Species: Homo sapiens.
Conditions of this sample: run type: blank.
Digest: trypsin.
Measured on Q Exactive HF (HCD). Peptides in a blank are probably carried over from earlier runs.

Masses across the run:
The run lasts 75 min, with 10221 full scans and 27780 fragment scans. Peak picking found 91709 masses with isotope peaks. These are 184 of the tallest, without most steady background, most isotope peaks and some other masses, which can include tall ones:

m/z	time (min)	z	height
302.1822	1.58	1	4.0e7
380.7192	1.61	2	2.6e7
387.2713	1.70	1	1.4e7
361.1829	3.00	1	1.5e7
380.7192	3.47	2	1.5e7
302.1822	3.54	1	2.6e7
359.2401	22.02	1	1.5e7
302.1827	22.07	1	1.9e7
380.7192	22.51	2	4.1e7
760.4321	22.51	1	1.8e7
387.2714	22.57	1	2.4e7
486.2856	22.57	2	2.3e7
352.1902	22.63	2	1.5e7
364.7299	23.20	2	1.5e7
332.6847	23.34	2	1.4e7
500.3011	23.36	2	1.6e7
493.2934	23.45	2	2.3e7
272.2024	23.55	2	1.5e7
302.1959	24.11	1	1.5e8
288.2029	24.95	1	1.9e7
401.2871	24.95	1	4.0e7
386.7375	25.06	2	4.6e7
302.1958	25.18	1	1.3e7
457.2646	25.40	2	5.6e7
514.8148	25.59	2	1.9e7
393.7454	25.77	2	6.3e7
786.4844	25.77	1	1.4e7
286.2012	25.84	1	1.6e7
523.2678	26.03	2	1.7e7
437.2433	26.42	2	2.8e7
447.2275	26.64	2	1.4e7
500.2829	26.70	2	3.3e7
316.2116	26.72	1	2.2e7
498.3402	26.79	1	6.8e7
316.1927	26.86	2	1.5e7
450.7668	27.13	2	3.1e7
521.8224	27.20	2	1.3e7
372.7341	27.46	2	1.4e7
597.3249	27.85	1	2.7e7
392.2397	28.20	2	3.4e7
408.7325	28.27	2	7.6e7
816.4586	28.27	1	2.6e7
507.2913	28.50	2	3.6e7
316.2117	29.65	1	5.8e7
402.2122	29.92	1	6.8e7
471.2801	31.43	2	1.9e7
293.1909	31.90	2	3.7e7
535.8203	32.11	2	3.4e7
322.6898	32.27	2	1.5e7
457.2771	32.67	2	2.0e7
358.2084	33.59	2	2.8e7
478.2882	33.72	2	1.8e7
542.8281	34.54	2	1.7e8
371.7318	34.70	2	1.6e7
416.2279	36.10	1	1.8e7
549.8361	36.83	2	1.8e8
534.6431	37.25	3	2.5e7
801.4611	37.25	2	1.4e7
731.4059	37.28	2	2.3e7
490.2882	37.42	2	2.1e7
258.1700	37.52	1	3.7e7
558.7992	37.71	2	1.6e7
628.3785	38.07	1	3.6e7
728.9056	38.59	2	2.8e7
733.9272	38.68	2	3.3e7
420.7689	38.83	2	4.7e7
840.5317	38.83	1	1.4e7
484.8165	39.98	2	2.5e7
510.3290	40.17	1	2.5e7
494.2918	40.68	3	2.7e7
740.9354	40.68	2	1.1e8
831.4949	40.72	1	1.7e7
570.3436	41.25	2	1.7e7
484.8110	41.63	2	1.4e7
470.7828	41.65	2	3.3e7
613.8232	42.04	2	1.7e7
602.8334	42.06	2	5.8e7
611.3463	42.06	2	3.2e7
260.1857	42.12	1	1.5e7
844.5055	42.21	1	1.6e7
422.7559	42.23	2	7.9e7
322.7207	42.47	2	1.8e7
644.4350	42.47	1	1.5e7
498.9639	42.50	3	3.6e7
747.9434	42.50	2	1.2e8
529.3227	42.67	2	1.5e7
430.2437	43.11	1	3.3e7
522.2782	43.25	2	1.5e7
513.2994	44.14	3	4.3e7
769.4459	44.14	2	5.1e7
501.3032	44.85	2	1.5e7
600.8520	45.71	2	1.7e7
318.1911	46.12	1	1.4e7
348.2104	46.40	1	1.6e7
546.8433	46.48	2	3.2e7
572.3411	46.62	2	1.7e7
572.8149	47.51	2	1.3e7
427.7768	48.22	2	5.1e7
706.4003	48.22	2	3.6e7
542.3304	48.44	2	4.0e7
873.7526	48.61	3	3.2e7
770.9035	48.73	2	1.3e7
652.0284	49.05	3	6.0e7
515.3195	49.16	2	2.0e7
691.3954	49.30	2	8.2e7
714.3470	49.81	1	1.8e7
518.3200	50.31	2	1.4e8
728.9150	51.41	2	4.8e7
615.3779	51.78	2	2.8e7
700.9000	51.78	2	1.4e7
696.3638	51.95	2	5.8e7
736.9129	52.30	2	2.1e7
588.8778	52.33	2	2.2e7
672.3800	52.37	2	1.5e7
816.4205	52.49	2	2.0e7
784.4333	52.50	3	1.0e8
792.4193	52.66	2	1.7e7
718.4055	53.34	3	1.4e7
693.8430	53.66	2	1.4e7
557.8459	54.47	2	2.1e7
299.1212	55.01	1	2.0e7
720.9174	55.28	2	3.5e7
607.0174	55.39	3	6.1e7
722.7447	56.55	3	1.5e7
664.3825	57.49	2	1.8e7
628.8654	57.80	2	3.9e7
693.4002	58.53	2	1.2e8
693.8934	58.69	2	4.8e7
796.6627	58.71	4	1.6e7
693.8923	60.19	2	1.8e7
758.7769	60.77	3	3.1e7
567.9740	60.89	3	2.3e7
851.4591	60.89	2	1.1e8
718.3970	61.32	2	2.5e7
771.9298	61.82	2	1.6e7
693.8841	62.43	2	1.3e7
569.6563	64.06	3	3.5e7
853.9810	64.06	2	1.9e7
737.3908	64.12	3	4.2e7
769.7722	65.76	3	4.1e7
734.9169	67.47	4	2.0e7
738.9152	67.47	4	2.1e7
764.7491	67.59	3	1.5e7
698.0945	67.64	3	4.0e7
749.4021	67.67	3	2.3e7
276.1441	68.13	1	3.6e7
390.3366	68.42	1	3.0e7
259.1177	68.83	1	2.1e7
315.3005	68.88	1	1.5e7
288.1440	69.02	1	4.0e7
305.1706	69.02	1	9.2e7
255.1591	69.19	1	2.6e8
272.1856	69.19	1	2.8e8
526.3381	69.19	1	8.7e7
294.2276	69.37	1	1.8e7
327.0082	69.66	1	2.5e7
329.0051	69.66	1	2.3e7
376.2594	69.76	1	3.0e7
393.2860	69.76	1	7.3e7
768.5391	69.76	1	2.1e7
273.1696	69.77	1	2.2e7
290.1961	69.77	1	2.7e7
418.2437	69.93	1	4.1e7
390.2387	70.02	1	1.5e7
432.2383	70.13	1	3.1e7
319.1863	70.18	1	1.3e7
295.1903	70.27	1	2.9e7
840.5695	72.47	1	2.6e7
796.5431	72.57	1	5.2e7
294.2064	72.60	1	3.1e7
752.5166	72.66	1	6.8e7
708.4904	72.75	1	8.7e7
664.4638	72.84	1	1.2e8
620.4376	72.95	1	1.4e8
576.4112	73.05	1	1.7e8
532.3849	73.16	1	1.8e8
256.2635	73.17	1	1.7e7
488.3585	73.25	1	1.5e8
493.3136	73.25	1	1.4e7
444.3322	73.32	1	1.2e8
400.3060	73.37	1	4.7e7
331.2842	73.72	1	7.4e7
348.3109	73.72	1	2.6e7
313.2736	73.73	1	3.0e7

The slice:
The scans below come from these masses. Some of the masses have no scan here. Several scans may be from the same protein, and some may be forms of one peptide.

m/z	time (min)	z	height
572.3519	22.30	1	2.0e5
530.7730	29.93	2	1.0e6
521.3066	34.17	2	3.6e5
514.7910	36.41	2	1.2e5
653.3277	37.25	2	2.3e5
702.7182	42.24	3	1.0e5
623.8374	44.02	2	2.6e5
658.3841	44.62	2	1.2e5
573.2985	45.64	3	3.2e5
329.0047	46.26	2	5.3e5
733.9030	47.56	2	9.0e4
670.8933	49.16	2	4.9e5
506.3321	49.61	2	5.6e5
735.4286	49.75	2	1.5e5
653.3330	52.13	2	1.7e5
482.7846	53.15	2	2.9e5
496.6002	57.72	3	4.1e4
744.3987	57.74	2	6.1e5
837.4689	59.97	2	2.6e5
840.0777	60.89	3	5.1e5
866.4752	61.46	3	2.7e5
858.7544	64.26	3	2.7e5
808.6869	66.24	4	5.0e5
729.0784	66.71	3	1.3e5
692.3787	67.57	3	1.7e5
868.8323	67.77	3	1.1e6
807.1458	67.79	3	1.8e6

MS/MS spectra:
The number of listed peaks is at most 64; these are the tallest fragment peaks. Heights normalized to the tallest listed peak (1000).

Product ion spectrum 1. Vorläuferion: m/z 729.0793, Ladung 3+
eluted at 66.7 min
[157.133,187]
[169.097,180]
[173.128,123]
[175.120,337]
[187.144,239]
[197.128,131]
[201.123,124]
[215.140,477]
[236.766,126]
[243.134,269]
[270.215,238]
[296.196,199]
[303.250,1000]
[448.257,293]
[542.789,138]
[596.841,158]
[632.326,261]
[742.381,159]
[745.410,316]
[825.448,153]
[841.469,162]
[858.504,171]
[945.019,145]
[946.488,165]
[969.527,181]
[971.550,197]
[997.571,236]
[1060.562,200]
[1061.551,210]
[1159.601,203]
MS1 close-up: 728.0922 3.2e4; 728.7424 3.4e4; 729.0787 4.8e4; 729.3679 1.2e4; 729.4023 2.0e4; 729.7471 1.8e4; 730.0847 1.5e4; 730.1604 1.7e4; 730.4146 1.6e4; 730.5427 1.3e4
Fragment assignments: 215.140 = a2, 243.134 = b2, 632.326 = y5, 745.410 = y6, 841.469 = b7, 858.504 = y7, 971.550 = y16²⁺, 1060.562 = y9, 1159.601 = y10
Proposed sequence: ELTQIKQK[Propionyl]VDSLLENLEK selected as M+1
Chance of being right: 0.25
Lower-ranked matches: ELTQIK[Propionyl]QKVDSLLENLEK selected as M+1, 0.15

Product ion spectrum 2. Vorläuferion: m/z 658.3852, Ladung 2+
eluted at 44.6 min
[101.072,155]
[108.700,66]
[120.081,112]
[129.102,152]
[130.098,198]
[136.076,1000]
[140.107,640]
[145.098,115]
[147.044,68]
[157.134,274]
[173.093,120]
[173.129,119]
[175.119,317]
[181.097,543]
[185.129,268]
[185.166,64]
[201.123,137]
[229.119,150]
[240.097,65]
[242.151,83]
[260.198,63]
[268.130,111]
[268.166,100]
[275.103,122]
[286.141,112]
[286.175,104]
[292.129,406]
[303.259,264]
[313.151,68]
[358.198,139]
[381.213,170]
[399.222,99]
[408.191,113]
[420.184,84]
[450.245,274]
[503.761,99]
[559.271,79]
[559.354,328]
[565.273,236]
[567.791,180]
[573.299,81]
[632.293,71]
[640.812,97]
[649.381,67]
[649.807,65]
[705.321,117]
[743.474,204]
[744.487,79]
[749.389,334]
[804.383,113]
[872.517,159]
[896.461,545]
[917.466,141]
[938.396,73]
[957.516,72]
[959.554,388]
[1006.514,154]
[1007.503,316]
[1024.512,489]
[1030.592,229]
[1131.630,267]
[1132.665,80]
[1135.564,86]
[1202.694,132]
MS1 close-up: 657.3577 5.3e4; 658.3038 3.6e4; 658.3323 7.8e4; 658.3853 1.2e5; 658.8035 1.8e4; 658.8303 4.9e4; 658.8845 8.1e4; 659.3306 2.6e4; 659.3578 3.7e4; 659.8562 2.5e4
Fragment assignments: 157.134 = a2, 175.119 = y1, 185.129 = b2, 268.166 = b3-H2O, 286.175 = b3, 559.354 = y5, 573.299 = b6, 649.381 = p-H2O²⁺, 743.474 = y6, 872.517 = y7, 959.554 = y8, 1030.592 = y9, 1131.630 = y10, 1202.694 = y11
Proposed sequence: IATASEK[Propionyl]GTLIR
Chance of being right: 0.90

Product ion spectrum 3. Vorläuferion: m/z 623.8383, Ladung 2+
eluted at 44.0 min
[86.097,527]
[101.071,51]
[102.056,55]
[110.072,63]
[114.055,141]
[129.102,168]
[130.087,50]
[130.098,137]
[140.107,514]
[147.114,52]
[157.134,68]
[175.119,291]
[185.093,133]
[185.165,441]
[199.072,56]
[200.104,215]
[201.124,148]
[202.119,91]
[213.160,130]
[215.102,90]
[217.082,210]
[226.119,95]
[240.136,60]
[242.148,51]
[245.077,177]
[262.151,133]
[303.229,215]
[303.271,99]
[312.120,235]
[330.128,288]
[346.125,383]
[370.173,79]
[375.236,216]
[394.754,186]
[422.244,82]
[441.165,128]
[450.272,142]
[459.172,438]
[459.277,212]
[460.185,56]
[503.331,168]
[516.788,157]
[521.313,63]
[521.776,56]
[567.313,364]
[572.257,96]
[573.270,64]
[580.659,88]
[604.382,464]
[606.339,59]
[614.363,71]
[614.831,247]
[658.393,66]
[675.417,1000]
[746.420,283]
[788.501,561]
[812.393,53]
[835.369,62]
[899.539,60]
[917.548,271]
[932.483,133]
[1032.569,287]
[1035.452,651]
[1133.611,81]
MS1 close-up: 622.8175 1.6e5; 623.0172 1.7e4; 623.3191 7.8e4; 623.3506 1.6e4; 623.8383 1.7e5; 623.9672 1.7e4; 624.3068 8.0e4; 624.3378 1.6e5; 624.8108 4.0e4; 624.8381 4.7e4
Fragment assignments: 86.097 = imm(L/I), 102.056 = imm(E), 114.055 = b1, 175.119 = y1, 199.072 = internal-TD-H2O, 201.124 = internal-LS, 215.102 = b2, 217.082 = internal-TD, 245.077 = internal-DE, 262.151 = y2, 312.120 = b3-H2O, 330.128 = b3, 346.125 = internal-TDE, 375.236 = y3, 394.754 = y7²⁺, 441.165 = b4-H2O, 450.272 = y8-H2O²⁺, 459.172 = b4, 459.277 = y8²⁺, 503.331 = y4, 516.788 = y9²⁺, 567.313 = y10²⁺, 572.257 = b5, 604.382 = y5, 614.831 = p-H2O²⁺, 658.393 = y6-NH3, 675.417 = y6, 788.501 = y7, 899.539 = y8-H2O, 917.548 = y8, 1032.569 = y9, 1133.611 = y10
Proposed sequence: [Acetyl]-ATDELATKLSR
Chance of being right: 0.99

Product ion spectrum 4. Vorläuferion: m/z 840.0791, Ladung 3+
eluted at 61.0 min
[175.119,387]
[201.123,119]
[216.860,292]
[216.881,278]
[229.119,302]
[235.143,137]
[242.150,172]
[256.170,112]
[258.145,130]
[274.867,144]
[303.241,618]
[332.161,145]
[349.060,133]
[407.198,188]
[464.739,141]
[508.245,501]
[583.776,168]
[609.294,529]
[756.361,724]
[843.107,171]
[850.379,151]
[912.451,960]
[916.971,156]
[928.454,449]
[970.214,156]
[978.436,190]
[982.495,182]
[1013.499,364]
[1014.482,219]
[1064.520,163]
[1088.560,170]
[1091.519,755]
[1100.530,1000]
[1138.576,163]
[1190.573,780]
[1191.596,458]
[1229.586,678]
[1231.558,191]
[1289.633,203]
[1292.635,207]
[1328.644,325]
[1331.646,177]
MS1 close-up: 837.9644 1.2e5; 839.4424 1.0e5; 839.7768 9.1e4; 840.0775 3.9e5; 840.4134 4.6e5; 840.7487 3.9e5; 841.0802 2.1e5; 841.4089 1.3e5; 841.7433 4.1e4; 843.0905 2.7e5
Fragment assignments: 201.123 = internal-VE-CO, 229.119 = internal-VE, 258.145 = y2-H2O, 407.198 = y3, 508.245 = y4, 609.294 = y5, 756.361 = y6, 912.451 = y8, 928.454 = b9, 1013.499 = y9, 1091.519 = b10, 1100.530 = y10, 1229.586 = y11, 1328.644 = y12
Proposed sequence: IKWGDAGAEYVVESTGVFTTMEK
Chance of being right: 0.99

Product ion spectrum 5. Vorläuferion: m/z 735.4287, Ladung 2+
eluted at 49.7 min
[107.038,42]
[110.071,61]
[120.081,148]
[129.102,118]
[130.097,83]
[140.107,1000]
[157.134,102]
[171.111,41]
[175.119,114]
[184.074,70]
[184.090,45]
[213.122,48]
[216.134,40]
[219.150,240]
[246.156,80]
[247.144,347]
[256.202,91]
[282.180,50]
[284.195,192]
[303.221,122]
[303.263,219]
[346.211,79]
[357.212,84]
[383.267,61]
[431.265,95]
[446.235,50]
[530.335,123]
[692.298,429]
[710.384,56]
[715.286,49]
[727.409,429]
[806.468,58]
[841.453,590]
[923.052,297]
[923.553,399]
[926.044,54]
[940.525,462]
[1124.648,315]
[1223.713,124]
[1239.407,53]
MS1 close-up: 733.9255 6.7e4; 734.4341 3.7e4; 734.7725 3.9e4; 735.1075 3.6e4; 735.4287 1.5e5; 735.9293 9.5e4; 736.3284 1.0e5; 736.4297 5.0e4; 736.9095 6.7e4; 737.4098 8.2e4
Fragment assignments: 120.081 = imm(F), 175.119 = y1, 219.150 = a2, 246.156 = y2, 247.144 = b2, 256.202 = internal-VK[Propionyl]-CO, 282.180 = internal-PK[Propionyl], 284.195 = internal-VK[Propionyl], 346.211 = b3, 383.267 = internal-VK[Propionyl]V, 431.265 = internal-FVK[Propionyl], 446.235 = y4, 530.335 = b4, 710.384 = y6-NH3, 727.409 = y6, 841.453 = y7, 940.525 = y8, 1124.648 = y9, 1223.713 = y10
Proposed sequence: VFVK[Propionyl]VNPK[Propionyl]AEAR
Chance of being right: 0.90

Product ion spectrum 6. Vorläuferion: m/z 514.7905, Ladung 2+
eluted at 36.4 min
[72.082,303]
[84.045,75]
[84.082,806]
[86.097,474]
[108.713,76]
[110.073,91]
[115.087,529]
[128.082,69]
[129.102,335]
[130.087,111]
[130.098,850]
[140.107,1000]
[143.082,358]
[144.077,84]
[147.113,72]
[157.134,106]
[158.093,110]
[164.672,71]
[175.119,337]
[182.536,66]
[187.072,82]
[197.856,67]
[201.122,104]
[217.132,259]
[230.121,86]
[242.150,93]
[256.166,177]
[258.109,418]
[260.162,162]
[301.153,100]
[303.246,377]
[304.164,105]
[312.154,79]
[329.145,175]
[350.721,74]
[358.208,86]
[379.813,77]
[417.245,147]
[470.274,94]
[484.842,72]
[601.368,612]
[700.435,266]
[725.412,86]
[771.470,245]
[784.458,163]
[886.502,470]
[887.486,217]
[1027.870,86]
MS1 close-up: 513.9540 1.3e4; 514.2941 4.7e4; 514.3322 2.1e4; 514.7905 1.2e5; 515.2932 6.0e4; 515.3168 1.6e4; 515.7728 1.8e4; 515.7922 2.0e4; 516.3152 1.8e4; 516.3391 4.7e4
Fragment assignments: 72.082 = imm(V), 84.045 = imm(E-H2O), 86.097 = imm(L/I), 115.087 = a2, 143.082 = b2, 158.093 = y1-NH3, 175.119 = y1, 187.072 = internal-AD, 258.109 = b3, 301.153 = a4, 304.164 = y2, 329.145 = b4, 350.721 = y5²⁺, 417.245 = y3, 601.368 = y4, 700.435 = y5, 725.412 = b7, 771.470 = y6, 886.502 = y7
Proposed sequence: AADAVK[Propionyl]LER
Chance of being right: 0.90

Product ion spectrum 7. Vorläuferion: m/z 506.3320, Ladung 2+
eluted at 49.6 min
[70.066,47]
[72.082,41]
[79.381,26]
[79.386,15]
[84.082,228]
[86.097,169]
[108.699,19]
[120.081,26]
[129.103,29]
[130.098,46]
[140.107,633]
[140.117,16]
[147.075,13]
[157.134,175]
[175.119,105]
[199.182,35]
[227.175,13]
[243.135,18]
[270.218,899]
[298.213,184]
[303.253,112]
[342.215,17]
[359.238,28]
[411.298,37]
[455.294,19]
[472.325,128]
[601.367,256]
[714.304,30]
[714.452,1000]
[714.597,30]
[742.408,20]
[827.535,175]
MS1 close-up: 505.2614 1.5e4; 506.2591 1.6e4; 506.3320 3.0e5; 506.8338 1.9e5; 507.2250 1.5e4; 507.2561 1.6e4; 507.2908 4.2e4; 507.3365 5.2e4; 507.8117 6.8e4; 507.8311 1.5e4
Fragment assignments: 86.097 = imm(L/I), 157.134 = a1, 175.119 = y1, 199.182 = internal-II-CO, 227.175 = internal-II, 243.135 = internal-IE, 270.218 = a2, 298.213 = b2, 342.215 = y2-NH3, 359.238 = y2, 411.298 = b3, 455.294 = y3-NH3, 472.325 = y3, 601.367 = y4, 714.452 = y5, 827.535 = y6
Proposed sequence: K[Propionyl]IIELK[Propionyl]R
Chance of being right: 0.90

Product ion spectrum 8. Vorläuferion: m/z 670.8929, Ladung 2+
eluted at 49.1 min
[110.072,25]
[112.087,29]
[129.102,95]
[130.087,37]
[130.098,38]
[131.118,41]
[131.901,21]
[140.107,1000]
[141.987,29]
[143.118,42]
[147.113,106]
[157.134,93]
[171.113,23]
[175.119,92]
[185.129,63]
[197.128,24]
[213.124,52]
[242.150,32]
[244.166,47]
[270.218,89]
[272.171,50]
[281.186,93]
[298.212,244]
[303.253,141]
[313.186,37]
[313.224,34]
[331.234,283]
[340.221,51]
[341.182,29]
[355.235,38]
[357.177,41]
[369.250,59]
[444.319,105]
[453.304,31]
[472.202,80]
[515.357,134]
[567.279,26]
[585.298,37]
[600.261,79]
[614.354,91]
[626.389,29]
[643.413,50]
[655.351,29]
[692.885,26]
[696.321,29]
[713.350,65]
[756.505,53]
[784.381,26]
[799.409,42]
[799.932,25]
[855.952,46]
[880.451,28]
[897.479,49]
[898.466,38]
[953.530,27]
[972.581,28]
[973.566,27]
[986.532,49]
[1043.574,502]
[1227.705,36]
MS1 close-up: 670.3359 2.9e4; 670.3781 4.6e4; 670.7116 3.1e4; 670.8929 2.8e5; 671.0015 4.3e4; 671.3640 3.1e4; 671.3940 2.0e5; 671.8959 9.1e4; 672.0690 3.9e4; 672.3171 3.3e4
Fragment assignments: 129.102 = y1-H2O, 130.087 = y1-NH3, 147.113 = y1, 157.134 = internal-AI-CO, 185.129 = internal-AI, 242.150 = internal-K[Propionyl]G, 270.218 = a2, 281.186 = b2-NH3, 298.212 = b2, 313.186 = internal-LQA, 313.224 = y2-H2O, 331.234 = y2, 341.182 = b6-NH3²⁺, 355.235 = b3, 357.177 = internal-K[Propionyl]GD, 369.250 = internal-AIK[Propionyl], 444.319 = y3, 472.202 = internal-K[Propionyl]GDD, 515.357 = y4, 567.279 = b5-H2O, 585.298 = b5, 614.354 = y10²⁺, 626.389 = y5-NH3, 643.413 = y5, 756.505 = y6, 880.451 = b8-NH3, 897.479 = b8, 1043.574 = y9, 1227.705 = y10
Proposed sequence: LK[Propionyl]GDDLQAIK[Propionyl]K
Chance of being right: 0.90

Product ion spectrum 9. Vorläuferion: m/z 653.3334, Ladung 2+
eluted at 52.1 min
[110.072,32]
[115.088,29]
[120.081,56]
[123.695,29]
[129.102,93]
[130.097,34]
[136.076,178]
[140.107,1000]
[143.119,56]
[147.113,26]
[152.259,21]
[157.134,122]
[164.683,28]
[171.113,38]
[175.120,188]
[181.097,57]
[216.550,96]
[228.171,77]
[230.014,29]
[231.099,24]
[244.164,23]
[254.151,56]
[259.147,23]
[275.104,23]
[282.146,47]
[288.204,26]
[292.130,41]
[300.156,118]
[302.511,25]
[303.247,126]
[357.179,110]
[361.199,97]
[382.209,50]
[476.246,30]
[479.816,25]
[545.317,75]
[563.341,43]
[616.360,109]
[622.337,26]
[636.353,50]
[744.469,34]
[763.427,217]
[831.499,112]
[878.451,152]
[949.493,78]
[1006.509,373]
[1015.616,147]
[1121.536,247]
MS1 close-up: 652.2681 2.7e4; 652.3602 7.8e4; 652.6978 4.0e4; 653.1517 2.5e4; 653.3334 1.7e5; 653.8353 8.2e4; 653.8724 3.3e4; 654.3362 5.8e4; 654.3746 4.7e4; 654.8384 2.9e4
Fragment assignments: 120.081 = imm(F), 157.134 = a1, 175.120 = y1, 282.146 = b2-H2O, 300.156 = b2, 357.179 = b3, 361.199 = y2, 382.209 = y5²⁺, 545.317 = y3, 616.360 = y4, 763.427 = y5, 878.451 = y6, 949.493 = y7, 1006.509 = y8, 1121.536 = y9
Proposed sequence: K[Propionyl]DGADFAK[Propionyl]WR
Chance of being right: 0.75
Lower-ranked matches: [Propionyl]-KDGADFAK[Propionyl]WR, 0.15

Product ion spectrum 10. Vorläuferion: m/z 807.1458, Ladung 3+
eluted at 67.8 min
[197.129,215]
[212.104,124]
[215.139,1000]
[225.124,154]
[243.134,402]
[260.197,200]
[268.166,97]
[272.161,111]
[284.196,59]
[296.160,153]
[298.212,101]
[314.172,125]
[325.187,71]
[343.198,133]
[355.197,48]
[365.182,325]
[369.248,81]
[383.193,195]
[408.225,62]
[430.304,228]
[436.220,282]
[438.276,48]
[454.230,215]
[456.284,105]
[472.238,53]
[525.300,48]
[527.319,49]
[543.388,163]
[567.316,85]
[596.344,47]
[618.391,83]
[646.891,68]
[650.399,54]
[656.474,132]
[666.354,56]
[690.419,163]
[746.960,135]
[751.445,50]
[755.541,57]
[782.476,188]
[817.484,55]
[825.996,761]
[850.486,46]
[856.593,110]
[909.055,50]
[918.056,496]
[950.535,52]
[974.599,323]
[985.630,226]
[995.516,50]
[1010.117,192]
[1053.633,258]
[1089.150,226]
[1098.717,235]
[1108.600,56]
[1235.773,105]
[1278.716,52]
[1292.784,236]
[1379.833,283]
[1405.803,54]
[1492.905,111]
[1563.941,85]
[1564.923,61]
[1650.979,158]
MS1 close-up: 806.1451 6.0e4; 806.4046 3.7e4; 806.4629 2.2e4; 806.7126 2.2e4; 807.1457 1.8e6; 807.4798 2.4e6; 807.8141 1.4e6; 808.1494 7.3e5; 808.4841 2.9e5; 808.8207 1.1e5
Fragment assignments: 215.139 = a2, 225.124 = b2-H2O, 243.134 = b2, 260.197 = y2, 272.161 = internal-K[Propionyl]S, 284.196 = internal-ILG, 296.160 = b3-H2O, 298.212 = internal-LK[Propionyl], 314.172 = b3, 325.187 = internal-K[Propionyl]SA-H2O, 343.198 = internal-K[Propionyl]SA, 369.248 = internal-ALK[Propionyl], 383.193 = b4-H2O, 430.304 = y4, 454.230 = b5-H2O, 456.284 = internal-SALK[Propionyl], 472.238 = b5, 543.388 = y5, 567.316 = b6-H2O, 618.391 = y11²⁺, 656.474 = y6, 690.419 = y13²⁺, 746.960 = y14²⁺, 755.541 = y7, 782.476 = y15²⁺, 817.484 = y16-NH3²⁺, 825.996 = y16²⁺, 856.593 = y8, 909.055 = y17-H2O²⁺, 918.056 = y17²⁺, 974.599 = y18²⁺, 985.630 = y9, 1010.117 = y19²⁺, 1053.633 = y20²⁺, 1089.150 = y21²⁺, 1098.717 = y10, 1235.773 = y11, 1379.833 = y13, 1492.905 = y14, 1563.941 = y15, 1650.979 = y16
Proposed sequence: ELASALK[Propionyl]SALSGHLETVILGLLK
Chance of being right: 0.90

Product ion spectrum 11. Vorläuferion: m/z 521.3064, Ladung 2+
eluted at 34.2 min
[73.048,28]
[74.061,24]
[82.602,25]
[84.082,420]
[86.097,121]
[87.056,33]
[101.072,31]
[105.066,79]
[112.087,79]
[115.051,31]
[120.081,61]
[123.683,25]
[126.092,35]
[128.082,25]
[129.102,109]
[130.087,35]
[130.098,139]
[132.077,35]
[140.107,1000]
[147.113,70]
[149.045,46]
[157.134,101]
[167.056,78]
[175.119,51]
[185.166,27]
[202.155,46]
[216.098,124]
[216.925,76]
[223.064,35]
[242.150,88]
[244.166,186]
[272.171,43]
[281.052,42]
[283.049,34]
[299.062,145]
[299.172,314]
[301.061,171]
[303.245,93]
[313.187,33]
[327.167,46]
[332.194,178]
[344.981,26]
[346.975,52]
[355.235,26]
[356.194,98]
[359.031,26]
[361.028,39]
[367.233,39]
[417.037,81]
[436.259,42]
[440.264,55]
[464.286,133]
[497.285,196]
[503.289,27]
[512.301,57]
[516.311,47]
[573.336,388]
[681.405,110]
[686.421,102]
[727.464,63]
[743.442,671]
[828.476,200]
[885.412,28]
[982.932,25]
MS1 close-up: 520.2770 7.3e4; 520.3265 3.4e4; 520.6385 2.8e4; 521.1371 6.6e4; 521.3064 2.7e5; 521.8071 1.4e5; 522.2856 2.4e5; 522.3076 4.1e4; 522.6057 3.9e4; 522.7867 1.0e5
Fragment assignments: 84.082 = imm(K-NH3), 86.097 = imm(L/I), 87.056 = a2, 115.051 = b2, 129.102 = y1-H2O, 130.087 = y1-NH3, 147.113 = y1, 299.172 = b3, 332.194 = y4, 355.235 = internal-K[Propionyl]GL, 356.194 = b4, 464.286 = y9²⁺, 512.301 = p-H2O²⁺, 516.311 = y5, 573.336 = y6, 686.421 = y7, 743.442 = y8
Proposed sequence: GGK[Propionyl]GLGK[Propionyl]GGAK
Chance of being right: 0.90

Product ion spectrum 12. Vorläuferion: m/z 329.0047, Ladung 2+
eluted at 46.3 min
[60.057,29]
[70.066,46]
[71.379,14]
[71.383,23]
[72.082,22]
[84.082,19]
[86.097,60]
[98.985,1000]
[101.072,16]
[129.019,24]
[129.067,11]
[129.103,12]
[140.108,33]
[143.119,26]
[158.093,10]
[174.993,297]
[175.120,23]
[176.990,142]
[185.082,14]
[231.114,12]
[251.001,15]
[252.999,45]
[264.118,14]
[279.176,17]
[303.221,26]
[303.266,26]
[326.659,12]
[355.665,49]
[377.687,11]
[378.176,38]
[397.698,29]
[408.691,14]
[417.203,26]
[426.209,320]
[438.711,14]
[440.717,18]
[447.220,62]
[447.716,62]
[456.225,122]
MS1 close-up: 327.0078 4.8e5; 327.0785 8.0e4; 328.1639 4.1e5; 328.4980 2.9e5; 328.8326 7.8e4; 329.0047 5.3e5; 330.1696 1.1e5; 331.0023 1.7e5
Fragment assignments: nothing assigned
Proposed sequence: no peptide assigned

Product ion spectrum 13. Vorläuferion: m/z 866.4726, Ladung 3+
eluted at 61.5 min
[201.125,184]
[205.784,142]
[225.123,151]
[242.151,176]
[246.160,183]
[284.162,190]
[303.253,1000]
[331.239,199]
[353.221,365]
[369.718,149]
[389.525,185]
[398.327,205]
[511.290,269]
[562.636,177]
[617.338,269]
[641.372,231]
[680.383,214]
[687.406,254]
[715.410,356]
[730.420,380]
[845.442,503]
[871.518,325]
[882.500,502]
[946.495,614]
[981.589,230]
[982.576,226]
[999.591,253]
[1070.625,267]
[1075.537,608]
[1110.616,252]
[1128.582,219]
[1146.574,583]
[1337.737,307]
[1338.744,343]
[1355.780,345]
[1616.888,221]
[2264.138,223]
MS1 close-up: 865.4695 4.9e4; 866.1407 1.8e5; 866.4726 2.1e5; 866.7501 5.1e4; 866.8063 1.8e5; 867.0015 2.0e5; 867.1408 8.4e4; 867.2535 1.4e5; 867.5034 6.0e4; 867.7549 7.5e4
Fragment assignments: 201.125 = internal-LS, 242.151 = internal-GK[Propionyl], 246.160 = y2, 617.338 = y6, 641.372 = b5, 680.383 = b6-H2O, 730.420 = y7, 845.442 = y8, 882.500 = b7, 946.495 = y9, 981.589 = b8, 1075.537 = y10, 1128.582 = y11-H2O, 1146.574 = y11, 1337.737 = b11, 1338.744 = b11 iso1
Proposed sequence: ERELLGK[Propionyl]VQLDLAETDLSQGVAR selected as M+1
Chance of being right: 0.90

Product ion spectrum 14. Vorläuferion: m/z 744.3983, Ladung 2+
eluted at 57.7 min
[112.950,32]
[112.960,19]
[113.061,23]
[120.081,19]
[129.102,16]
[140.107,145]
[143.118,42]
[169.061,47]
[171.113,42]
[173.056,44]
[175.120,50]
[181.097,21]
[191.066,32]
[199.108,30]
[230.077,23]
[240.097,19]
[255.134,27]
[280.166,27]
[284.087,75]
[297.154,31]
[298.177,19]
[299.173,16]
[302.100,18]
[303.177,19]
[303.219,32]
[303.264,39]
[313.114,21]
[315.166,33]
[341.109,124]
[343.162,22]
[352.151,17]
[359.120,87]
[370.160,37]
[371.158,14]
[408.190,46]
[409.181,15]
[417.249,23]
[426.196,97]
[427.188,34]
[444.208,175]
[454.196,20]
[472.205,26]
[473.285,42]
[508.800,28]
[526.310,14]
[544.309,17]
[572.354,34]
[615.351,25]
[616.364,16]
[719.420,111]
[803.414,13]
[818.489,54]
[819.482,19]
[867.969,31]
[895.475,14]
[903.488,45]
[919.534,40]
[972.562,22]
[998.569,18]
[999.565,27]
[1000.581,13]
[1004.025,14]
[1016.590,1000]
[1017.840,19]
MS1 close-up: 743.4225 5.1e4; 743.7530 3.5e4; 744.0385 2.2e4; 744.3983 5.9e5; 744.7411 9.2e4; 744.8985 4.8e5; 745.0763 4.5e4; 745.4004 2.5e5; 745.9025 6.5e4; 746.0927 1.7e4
Fragment assignments: 120.081 = imm(F), 143.118 = internal-GI-CO, 169.061 = b2-H2O, 171.113 = internal-GI, 173.056 = internal-GD, 175.120 = y1, 181.097 = internal-PT-H2O, 199.108 = internal-PT, 230.077 = internal-GDG, 280.166 = internal-PTV-H2O, 284.087 = b3-H2O, 298.177 = internal-PTV, 299.173 = internal-AVAG, 302.100 = b3, 303.177 = y3, 341.109 = b4-H2O, 343.162 = internal-GDGI, 359.120 = b4, 417.249 = internal-VFVA, 444.208 = a5, 454.196 = b5-H2O, 472.205 = b5, 473.285 = y5, 508.800 = y10²⁺, 572.354 = y6, 615.351 = internal-PTVFVA, 719.420 = y7, 818.489 = y8, 919.534 = y9, 998.569 = y10-H2O, 999.565 = y10-NH3, 1016.590 = y10
Proposed sequence: EGDGIPTVFVAVAGR
Chance of being right: 0.99

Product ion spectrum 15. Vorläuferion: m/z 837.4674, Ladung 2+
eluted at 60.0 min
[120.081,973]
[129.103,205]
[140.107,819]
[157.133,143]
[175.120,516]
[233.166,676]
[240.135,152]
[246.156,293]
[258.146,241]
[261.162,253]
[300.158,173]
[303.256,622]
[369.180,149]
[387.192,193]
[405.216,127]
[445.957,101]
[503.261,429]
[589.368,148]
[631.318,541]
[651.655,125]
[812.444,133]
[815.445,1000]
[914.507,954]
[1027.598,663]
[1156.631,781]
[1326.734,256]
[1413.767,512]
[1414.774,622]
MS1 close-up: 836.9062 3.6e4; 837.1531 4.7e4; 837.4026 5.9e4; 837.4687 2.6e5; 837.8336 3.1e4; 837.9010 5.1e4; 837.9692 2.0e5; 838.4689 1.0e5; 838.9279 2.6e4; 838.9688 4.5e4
Fragment assignments: 120.081 = imm(F), 175.120 = y1, 233.166 = a2, 240.135 = internal-LSG-H2O, 246.156 = y2, 258.146 = internal-LSG, 261.162 = b2, 300.158 = internal-GLE, 387.192 = internal-SGLE, 405.216 = b4, 503.261 = y5, 631.318 = y6, 815.445 = y7, 914.507 = y8, 1027.598 = y9, 1156.631 = y10, 1326.734 = y12, 1413.767 = y13, 1414.774 = y13 iso1
Proposed sequence: FLSGLELVK[Propionyl]QGAEAR
Chance of being right: 0.90

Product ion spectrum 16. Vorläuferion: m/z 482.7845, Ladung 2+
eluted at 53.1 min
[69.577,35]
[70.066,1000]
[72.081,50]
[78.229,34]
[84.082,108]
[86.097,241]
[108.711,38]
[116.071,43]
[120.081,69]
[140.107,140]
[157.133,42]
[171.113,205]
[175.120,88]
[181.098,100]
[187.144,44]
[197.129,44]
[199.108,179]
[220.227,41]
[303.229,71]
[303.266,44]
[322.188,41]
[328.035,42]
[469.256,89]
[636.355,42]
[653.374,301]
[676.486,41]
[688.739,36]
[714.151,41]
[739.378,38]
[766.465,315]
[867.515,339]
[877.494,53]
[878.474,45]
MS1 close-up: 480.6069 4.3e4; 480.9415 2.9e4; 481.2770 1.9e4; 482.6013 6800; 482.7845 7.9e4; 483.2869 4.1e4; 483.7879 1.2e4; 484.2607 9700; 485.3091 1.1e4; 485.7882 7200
Fragment assignments: 70.066 = imm(P), 86.097 = imm(L/I), 120.081 = imm(F), 171.113 = a2, 175.120 = y1, 181.098 = b2-H2O, 199.108 = b2, 322.188 = y2, 469.256 = y3, 636.355 = y4-NH3, 653.374 = y4, 766.465 = y5, 867.515 = y6
Proposed sequence: PTIK[Propionyl]FFR
Chance of being right: 0.90

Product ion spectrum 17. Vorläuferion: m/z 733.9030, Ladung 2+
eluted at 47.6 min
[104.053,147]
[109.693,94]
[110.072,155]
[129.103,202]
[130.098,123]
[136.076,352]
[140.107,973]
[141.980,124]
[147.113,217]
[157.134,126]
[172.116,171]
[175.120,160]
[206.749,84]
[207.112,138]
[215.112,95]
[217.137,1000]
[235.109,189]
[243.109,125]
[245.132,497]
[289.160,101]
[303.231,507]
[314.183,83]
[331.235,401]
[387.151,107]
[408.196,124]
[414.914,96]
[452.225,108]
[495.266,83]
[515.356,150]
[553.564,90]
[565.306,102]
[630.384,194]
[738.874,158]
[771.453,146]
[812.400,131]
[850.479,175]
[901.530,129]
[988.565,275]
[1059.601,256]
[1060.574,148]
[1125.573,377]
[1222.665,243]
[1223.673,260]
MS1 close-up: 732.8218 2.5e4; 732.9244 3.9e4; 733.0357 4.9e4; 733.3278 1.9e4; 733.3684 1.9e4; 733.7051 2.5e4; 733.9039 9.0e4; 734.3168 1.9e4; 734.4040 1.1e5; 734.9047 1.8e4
Fragment assignments: 104.053 = imm(M), 129.103 = y1-H2O, 136.076 = imm(Y), 147.113 = y1, 207.112 = internal-YA-CO, 217.137 = a2, 235.109 = internal-YA, 245.132 = b2, 331.235 = y2, 408.196 = b3, 515.356 = y4, 630.384 = y5, 901.530 = y7, 988.565 = y8, 1059.601 = y9, 1222.665 = y10, 1223.673 = y10 iso1
Proposed sequence: MIYASSK[Propionyl]DAIK[Propionyl]K
Chance of being right: 0.90

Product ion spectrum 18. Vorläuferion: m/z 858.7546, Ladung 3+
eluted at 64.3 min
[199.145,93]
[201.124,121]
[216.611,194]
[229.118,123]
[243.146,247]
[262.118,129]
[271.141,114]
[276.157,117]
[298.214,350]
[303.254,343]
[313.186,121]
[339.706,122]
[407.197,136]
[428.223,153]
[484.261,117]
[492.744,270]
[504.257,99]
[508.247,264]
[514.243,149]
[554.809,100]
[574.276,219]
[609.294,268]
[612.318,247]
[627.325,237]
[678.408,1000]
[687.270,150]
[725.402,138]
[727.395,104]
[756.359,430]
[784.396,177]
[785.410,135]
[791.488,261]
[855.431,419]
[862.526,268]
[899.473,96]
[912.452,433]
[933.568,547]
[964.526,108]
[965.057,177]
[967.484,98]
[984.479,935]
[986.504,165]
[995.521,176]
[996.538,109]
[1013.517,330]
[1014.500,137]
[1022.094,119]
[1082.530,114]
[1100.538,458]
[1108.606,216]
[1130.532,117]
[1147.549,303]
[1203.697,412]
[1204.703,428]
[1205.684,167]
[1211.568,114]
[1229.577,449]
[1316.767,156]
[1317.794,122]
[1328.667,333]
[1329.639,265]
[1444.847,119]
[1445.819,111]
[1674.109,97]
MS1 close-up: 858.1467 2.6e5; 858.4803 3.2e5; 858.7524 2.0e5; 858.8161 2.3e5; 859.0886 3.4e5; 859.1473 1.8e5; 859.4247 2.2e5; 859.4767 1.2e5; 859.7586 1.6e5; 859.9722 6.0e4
Relative to scan 4, the neutral mass is about 56.03 Da heavier. Shared peaks include that scan's y3, y4, y5, y6, y8, y10 and y11. Shifted by that mass: scan 4's b9 to 984.479, b10 to 1147.549.
Fragment assignments: 199.145 = internal-VV, 201.124 = internal-VE-CO, 229.118 = internal-VE, 276.157 = y2, 298.214 = b2, 407.197 = y3, 428.223 = b8²⁺, 492.744 = b9²⁺, 508.247 = y4, 574.276 = b10²⁺, 609.294 = y5, 756.359 = y6, 784.396 = b7, 855.431 = b8, 912.452 = y8, 984.479 = b9, 1082.530 = y10-H2O, 1100.538 = y10, 1130.532 = b10-NH3, 1147.549 = b10, 1211.568 = y11-H2O, 1229.577 = y11
Proposed sequence: IK[Propionyl]WGDAGAEYVVESTGVFTTMEK
Chance of being right: 0.90

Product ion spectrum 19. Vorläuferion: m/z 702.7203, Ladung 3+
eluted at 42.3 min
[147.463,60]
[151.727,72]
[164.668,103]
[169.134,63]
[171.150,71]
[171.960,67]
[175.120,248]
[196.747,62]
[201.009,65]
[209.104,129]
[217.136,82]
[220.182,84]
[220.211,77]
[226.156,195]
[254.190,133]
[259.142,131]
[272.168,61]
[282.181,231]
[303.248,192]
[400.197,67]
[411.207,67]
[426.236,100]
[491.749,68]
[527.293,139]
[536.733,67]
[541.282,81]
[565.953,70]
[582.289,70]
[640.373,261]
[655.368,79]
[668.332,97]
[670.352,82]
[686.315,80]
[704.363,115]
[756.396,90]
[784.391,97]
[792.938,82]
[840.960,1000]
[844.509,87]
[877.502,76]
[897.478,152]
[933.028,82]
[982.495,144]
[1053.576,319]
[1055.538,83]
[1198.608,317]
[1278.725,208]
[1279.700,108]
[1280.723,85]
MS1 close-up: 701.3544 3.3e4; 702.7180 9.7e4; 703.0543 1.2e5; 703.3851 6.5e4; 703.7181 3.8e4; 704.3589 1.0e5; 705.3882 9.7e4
Fragment assignments: 175.120 = y1, 272.168 = y4²⁺, 426.236 = b4, 527.293 = b10²⁺, 640.373 = y5, 670.352 = b6, 840.960 = y15²⁺, 933.028 = y16²⁺, 1053.576 = b10, 1278.725 = y11
Proposed sequence: SGPK[Propionyl]PFSAPKPQTSPSPK[Propionyl]R
Chance of being right: 0.40

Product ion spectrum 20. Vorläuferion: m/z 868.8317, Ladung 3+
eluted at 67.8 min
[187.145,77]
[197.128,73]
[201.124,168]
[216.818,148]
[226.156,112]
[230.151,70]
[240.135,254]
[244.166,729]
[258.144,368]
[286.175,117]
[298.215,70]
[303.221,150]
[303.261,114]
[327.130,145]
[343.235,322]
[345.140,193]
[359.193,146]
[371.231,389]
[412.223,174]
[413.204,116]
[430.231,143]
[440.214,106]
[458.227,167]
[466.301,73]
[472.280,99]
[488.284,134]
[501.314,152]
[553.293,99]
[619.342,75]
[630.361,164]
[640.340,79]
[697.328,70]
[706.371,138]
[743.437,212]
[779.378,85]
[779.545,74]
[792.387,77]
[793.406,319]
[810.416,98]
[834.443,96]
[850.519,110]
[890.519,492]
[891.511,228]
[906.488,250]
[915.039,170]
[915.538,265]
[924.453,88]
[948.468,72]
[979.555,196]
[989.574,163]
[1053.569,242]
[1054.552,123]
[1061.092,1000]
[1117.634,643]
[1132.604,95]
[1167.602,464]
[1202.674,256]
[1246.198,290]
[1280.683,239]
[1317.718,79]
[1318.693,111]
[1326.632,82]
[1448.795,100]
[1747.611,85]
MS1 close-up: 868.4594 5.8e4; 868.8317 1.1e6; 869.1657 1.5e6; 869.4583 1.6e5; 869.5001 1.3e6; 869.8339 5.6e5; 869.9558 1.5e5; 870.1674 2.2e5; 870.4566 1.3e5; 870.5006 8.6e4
Fragment assignments: 201.124 = b2, 230.151 = a3, 240.135 = b3-H2O, 258.144 = b3, 298.215 = internal-LK[Propionyl], 343.235 = a4, 371.231 = b4, 466.301 = b5-H2O, 501.314 = y4, 630.361 = y5, 743.437 = y6, 850.519 = y14²⁺, 890.519 = y7, 915.039 = y15²⁺, 915.538 = y15²⁺ iso1, 979.555 = y16²⁺, 989.574 = y8, 1061.092 = y17²⁺, 1117.634 = y18²⁺, 1202.674 = y20²⁺, 1246.198 = y21²⁺, 1318.693 = b12
Proposed sequence: ISGLIYEETRGVLK[Propionyl]VFLENVIR
Chance of being right: 0.90

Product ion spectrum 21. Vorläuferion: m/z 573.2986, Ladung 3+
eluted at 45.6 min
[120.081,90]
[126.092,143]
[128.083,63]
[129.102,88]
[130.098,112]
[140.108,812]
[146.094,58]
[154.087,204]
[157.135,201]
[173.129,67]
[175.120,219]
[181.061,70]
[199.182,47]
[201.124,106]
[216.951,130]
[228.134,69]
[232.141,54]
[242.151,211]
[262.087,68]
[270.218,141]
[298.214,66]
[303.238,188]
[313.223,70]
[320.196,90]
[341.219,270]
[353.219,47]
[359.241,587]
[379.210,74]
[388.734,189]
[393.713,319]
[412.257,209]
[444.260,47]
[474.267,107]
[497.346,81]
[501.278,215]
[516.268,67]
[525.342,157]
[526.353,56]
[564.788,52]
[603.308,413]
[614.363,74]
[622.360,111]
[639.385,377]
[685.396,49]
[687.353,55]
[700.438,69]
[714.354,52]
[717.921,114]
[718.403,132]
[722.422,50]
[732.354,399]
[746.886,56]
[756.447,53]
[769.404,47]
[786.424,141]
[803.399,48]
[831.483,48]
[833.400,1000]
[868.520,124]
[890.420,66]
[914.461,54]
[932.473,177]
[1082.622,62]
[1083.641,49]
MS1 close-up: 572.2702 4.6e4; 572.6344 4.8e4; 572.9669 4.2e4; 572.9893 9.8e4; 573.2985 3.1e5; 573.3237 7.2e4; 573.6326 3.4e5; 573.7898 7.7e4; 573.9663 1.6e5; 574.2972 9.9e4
Fragment assignments: 157.135 = a1, 173.129 = internal-VT-CO, 175.120 = y1, 201.124 = internal-VT, 228.134 = internal-IN, 242.151 = b2, 262.087 = internal-NM[Oxidation], 313.223 = a3, 320.196 = b6²⁺, 341.219 = b3, 359.241 = y2, 393.713 = b7²⁺, 412.257 = b4, 474.267 = y3, 497.346 = a5, 525.342 = b5, 603.308 = y4, 622.360 = b6-NH3, 639.385 = b6, 722.422 = b7-CH4SO, 732.354 = y5, 786.424 = b7, 833.400 = y6, 914.461 = y7-H2O, 932.473 = y7
Proposed sequence: [Propionyl]-KGVAINM[Oxidation]VTEEDK[Propionyl]R
Chance of being right: 0.60
Lower-ranked matches: K[Propionyl]GVAINM[Oxidation]VTEEDK[Propionyl]R, 0.25

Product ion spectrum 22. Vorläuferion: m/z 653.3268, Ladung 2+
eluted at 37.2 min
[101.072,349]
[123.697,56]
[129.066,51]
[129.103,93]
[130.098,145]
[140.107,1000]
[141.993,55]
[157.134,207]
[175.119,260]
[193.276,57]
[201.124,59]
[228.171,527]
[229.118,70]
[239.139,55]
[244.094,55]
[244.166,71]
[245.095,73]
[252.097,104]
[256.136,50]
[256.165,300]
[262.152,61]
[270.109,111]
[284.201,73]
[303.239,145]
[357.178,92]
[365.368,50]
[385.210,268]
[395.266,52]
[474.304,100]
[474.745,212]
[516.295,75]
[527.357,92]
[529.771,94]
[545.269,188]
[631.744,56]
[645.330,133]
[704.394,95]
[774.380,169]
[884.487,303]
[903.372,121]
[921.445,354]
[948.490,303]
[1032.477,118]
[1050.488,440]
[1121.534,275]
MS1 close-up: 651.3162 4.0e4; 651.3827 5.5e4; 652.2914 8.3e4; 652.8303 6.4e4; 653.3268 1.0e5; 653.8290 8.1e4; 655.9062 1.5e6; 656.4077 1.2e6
Fragment assignments: 101.072 = imm(Q), 157.134 = a1, 175.119 = y1, 228.171 = a2, 239.139 = b2-NH3, 256.165 = b2, 385.210 = b3, 516.295 = y4, 645.330 = y5, 774.380 = y6, 921.445 = y7, 1032.477 = b8, 1050.488 = y8, 1121.534 = y9
Proposed sequence: K[Propionyl]AEFEEQNVR
Chance of being right: 0.80
Lower-ranked matches: [Propionyl]-KAEFEEQNVR, 0.10

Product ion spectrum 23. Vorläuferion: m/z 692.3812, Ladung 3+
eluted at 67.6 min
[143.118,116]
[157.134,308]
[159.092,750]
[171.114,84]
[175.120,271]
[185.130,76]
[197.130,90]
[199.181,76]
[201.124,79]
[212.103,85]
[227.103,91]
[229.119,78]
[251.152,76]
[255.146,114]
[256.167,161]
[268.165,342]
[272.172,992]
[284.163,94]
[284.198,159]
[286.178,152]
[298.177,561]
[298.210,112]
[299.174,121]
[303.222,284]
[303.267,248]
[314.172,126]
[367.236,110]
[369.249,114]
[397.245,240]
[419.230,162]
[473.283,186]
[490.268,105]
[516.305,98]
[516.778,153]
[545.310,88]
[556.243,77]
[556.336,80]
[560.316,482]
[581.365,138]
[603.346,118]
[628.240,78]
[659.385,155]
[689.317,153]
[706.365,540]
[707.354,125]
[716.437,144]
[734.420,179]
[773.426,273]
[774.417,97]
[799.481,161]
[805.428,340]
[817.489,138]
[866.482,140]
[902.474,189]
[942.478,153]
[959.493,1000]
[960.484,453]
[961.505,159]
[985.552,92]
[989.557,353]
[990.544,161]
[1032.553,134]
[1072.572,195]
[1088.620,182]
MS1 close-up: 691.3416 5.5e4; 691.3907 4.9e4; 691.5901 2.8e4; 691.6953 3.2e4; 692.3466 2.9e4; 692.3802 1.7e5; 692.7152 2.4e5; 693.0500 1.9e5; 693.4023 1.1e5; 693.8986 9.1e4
Fragment assignments: 159.092 = imm(W), 175.120 = y1, 299.174 = internal-GLQ, 419.230 = b3, 473.283 = y4, 490.268 = b4, 560.316 = y5, 603.346 = b5, 659.385 = y6, 716.437 = b6, 773.426 = y7, 799.481 = b7-H2O, 817.489 = b7, 902.474 = y8, 942.478 = y9-NH3, 959.493 = y9, 985.552 = b8-H2O, 1072.572 = y10
Proposed sequence: SK[Propionyl]FALITWIGENVSGLQR
Chance of being right: 0.85

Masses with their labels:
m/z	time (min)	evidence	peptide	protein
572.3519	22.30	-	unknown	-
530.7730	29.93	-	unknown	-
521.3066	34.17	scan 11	GGK[Propionyl]GLGK[Propionyl]GGAK	H4C1
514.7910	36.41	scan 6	AADAVK[Propionyl]LER	TALDO1
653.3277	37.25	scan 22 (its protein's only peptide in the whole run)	K[Propionyl]AEFEEQNVR (site uncertain)	CGGBP1 (rests on one peptide)
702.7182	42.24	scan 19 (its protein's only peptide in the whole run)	SGPK[Propionyl]PFSAPKPQTSPSPK[Propionyl]R (only a guess)	CAP1, if the peptide is right (rests on one peptide)
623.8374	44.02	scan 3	[Acetyl]-ATDELATKLSR	EFHD2
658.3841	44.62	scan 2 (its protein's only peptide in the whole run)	IATASEK[Propionyl]GTLIR	WDR45B (rests on one peptide)
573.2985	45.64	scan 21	[Propionyl]-KGVAINM[Oxidation]VTEEDK[Propionyl]R (site uncertain)	EIF4A1
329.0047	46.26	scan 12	unknown	-
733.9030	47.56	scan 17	MIYASSK[Propionyl]DAIK[Propionyl]K	CFL1 (or a close relative)
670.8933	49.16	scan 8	LK[Propionyl]GDDLQAIK[Propionyl]K	HNRNPC
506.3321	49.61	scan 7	K[Propionyl]IIELK[Propionyl]R	CCT6A
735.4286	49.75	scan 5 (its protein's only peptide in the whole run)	VFVK[Propionyl]VNPK[Propionyl]AEAR	FN3KRP (rests on one peptide)
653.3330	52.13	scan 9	K[Propionyl]DGADFAK[Propionyl]WR (site uncertain)	ALDOA (or a close relative)
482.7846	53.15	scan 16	PTIK[Propionyl]FFR	P4HB (or a close relative)
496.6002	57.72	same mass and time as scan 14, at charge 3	EGDGIPTVFVAVAGR	PAICS
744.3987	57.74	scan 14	EGDGIPTVFVAVAGR	PAICS
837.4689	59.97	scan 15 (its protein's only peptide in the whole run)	FLSGLELVK[Propionyl]QGAEAR	TP53RK (rests on one peptide)
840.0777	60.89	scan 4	IKWGDAGAEYVVESTGVFTTMEK	GAPDH
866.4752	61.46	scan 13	ERELLGK[Propionyl]VQLDLAETDLSQGVAR selected as M+1	ESYT1
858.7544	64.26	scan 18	IK[Propionyl]WGDAGAEYVVESTGVFTTMEK	GAPDH
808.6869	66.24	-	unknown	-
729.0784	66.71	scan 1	ELTQIKQK[Propionyl]VDSLLENLEK selected as M+1 (only a guess)	HNRNPC (or a close relative), if the peptide is right
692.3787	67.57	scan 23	SK[Propionyl]FALITWIGENVSGLQR	COTL1
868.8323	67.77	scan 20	ISGLIYEETRGVLK[Propionyl]VFLENVIR	H4C1
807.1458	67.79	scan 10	ELASALK[Propionyl]SALSGHLETVILGLLK	ANXA2 (or a close relative)

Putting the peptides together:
- Scans 11 and 20: 2 peptides of Histone H4 (H4C1, P62805). These scans cover residues 7-17 and 47-68 of its 103 residues.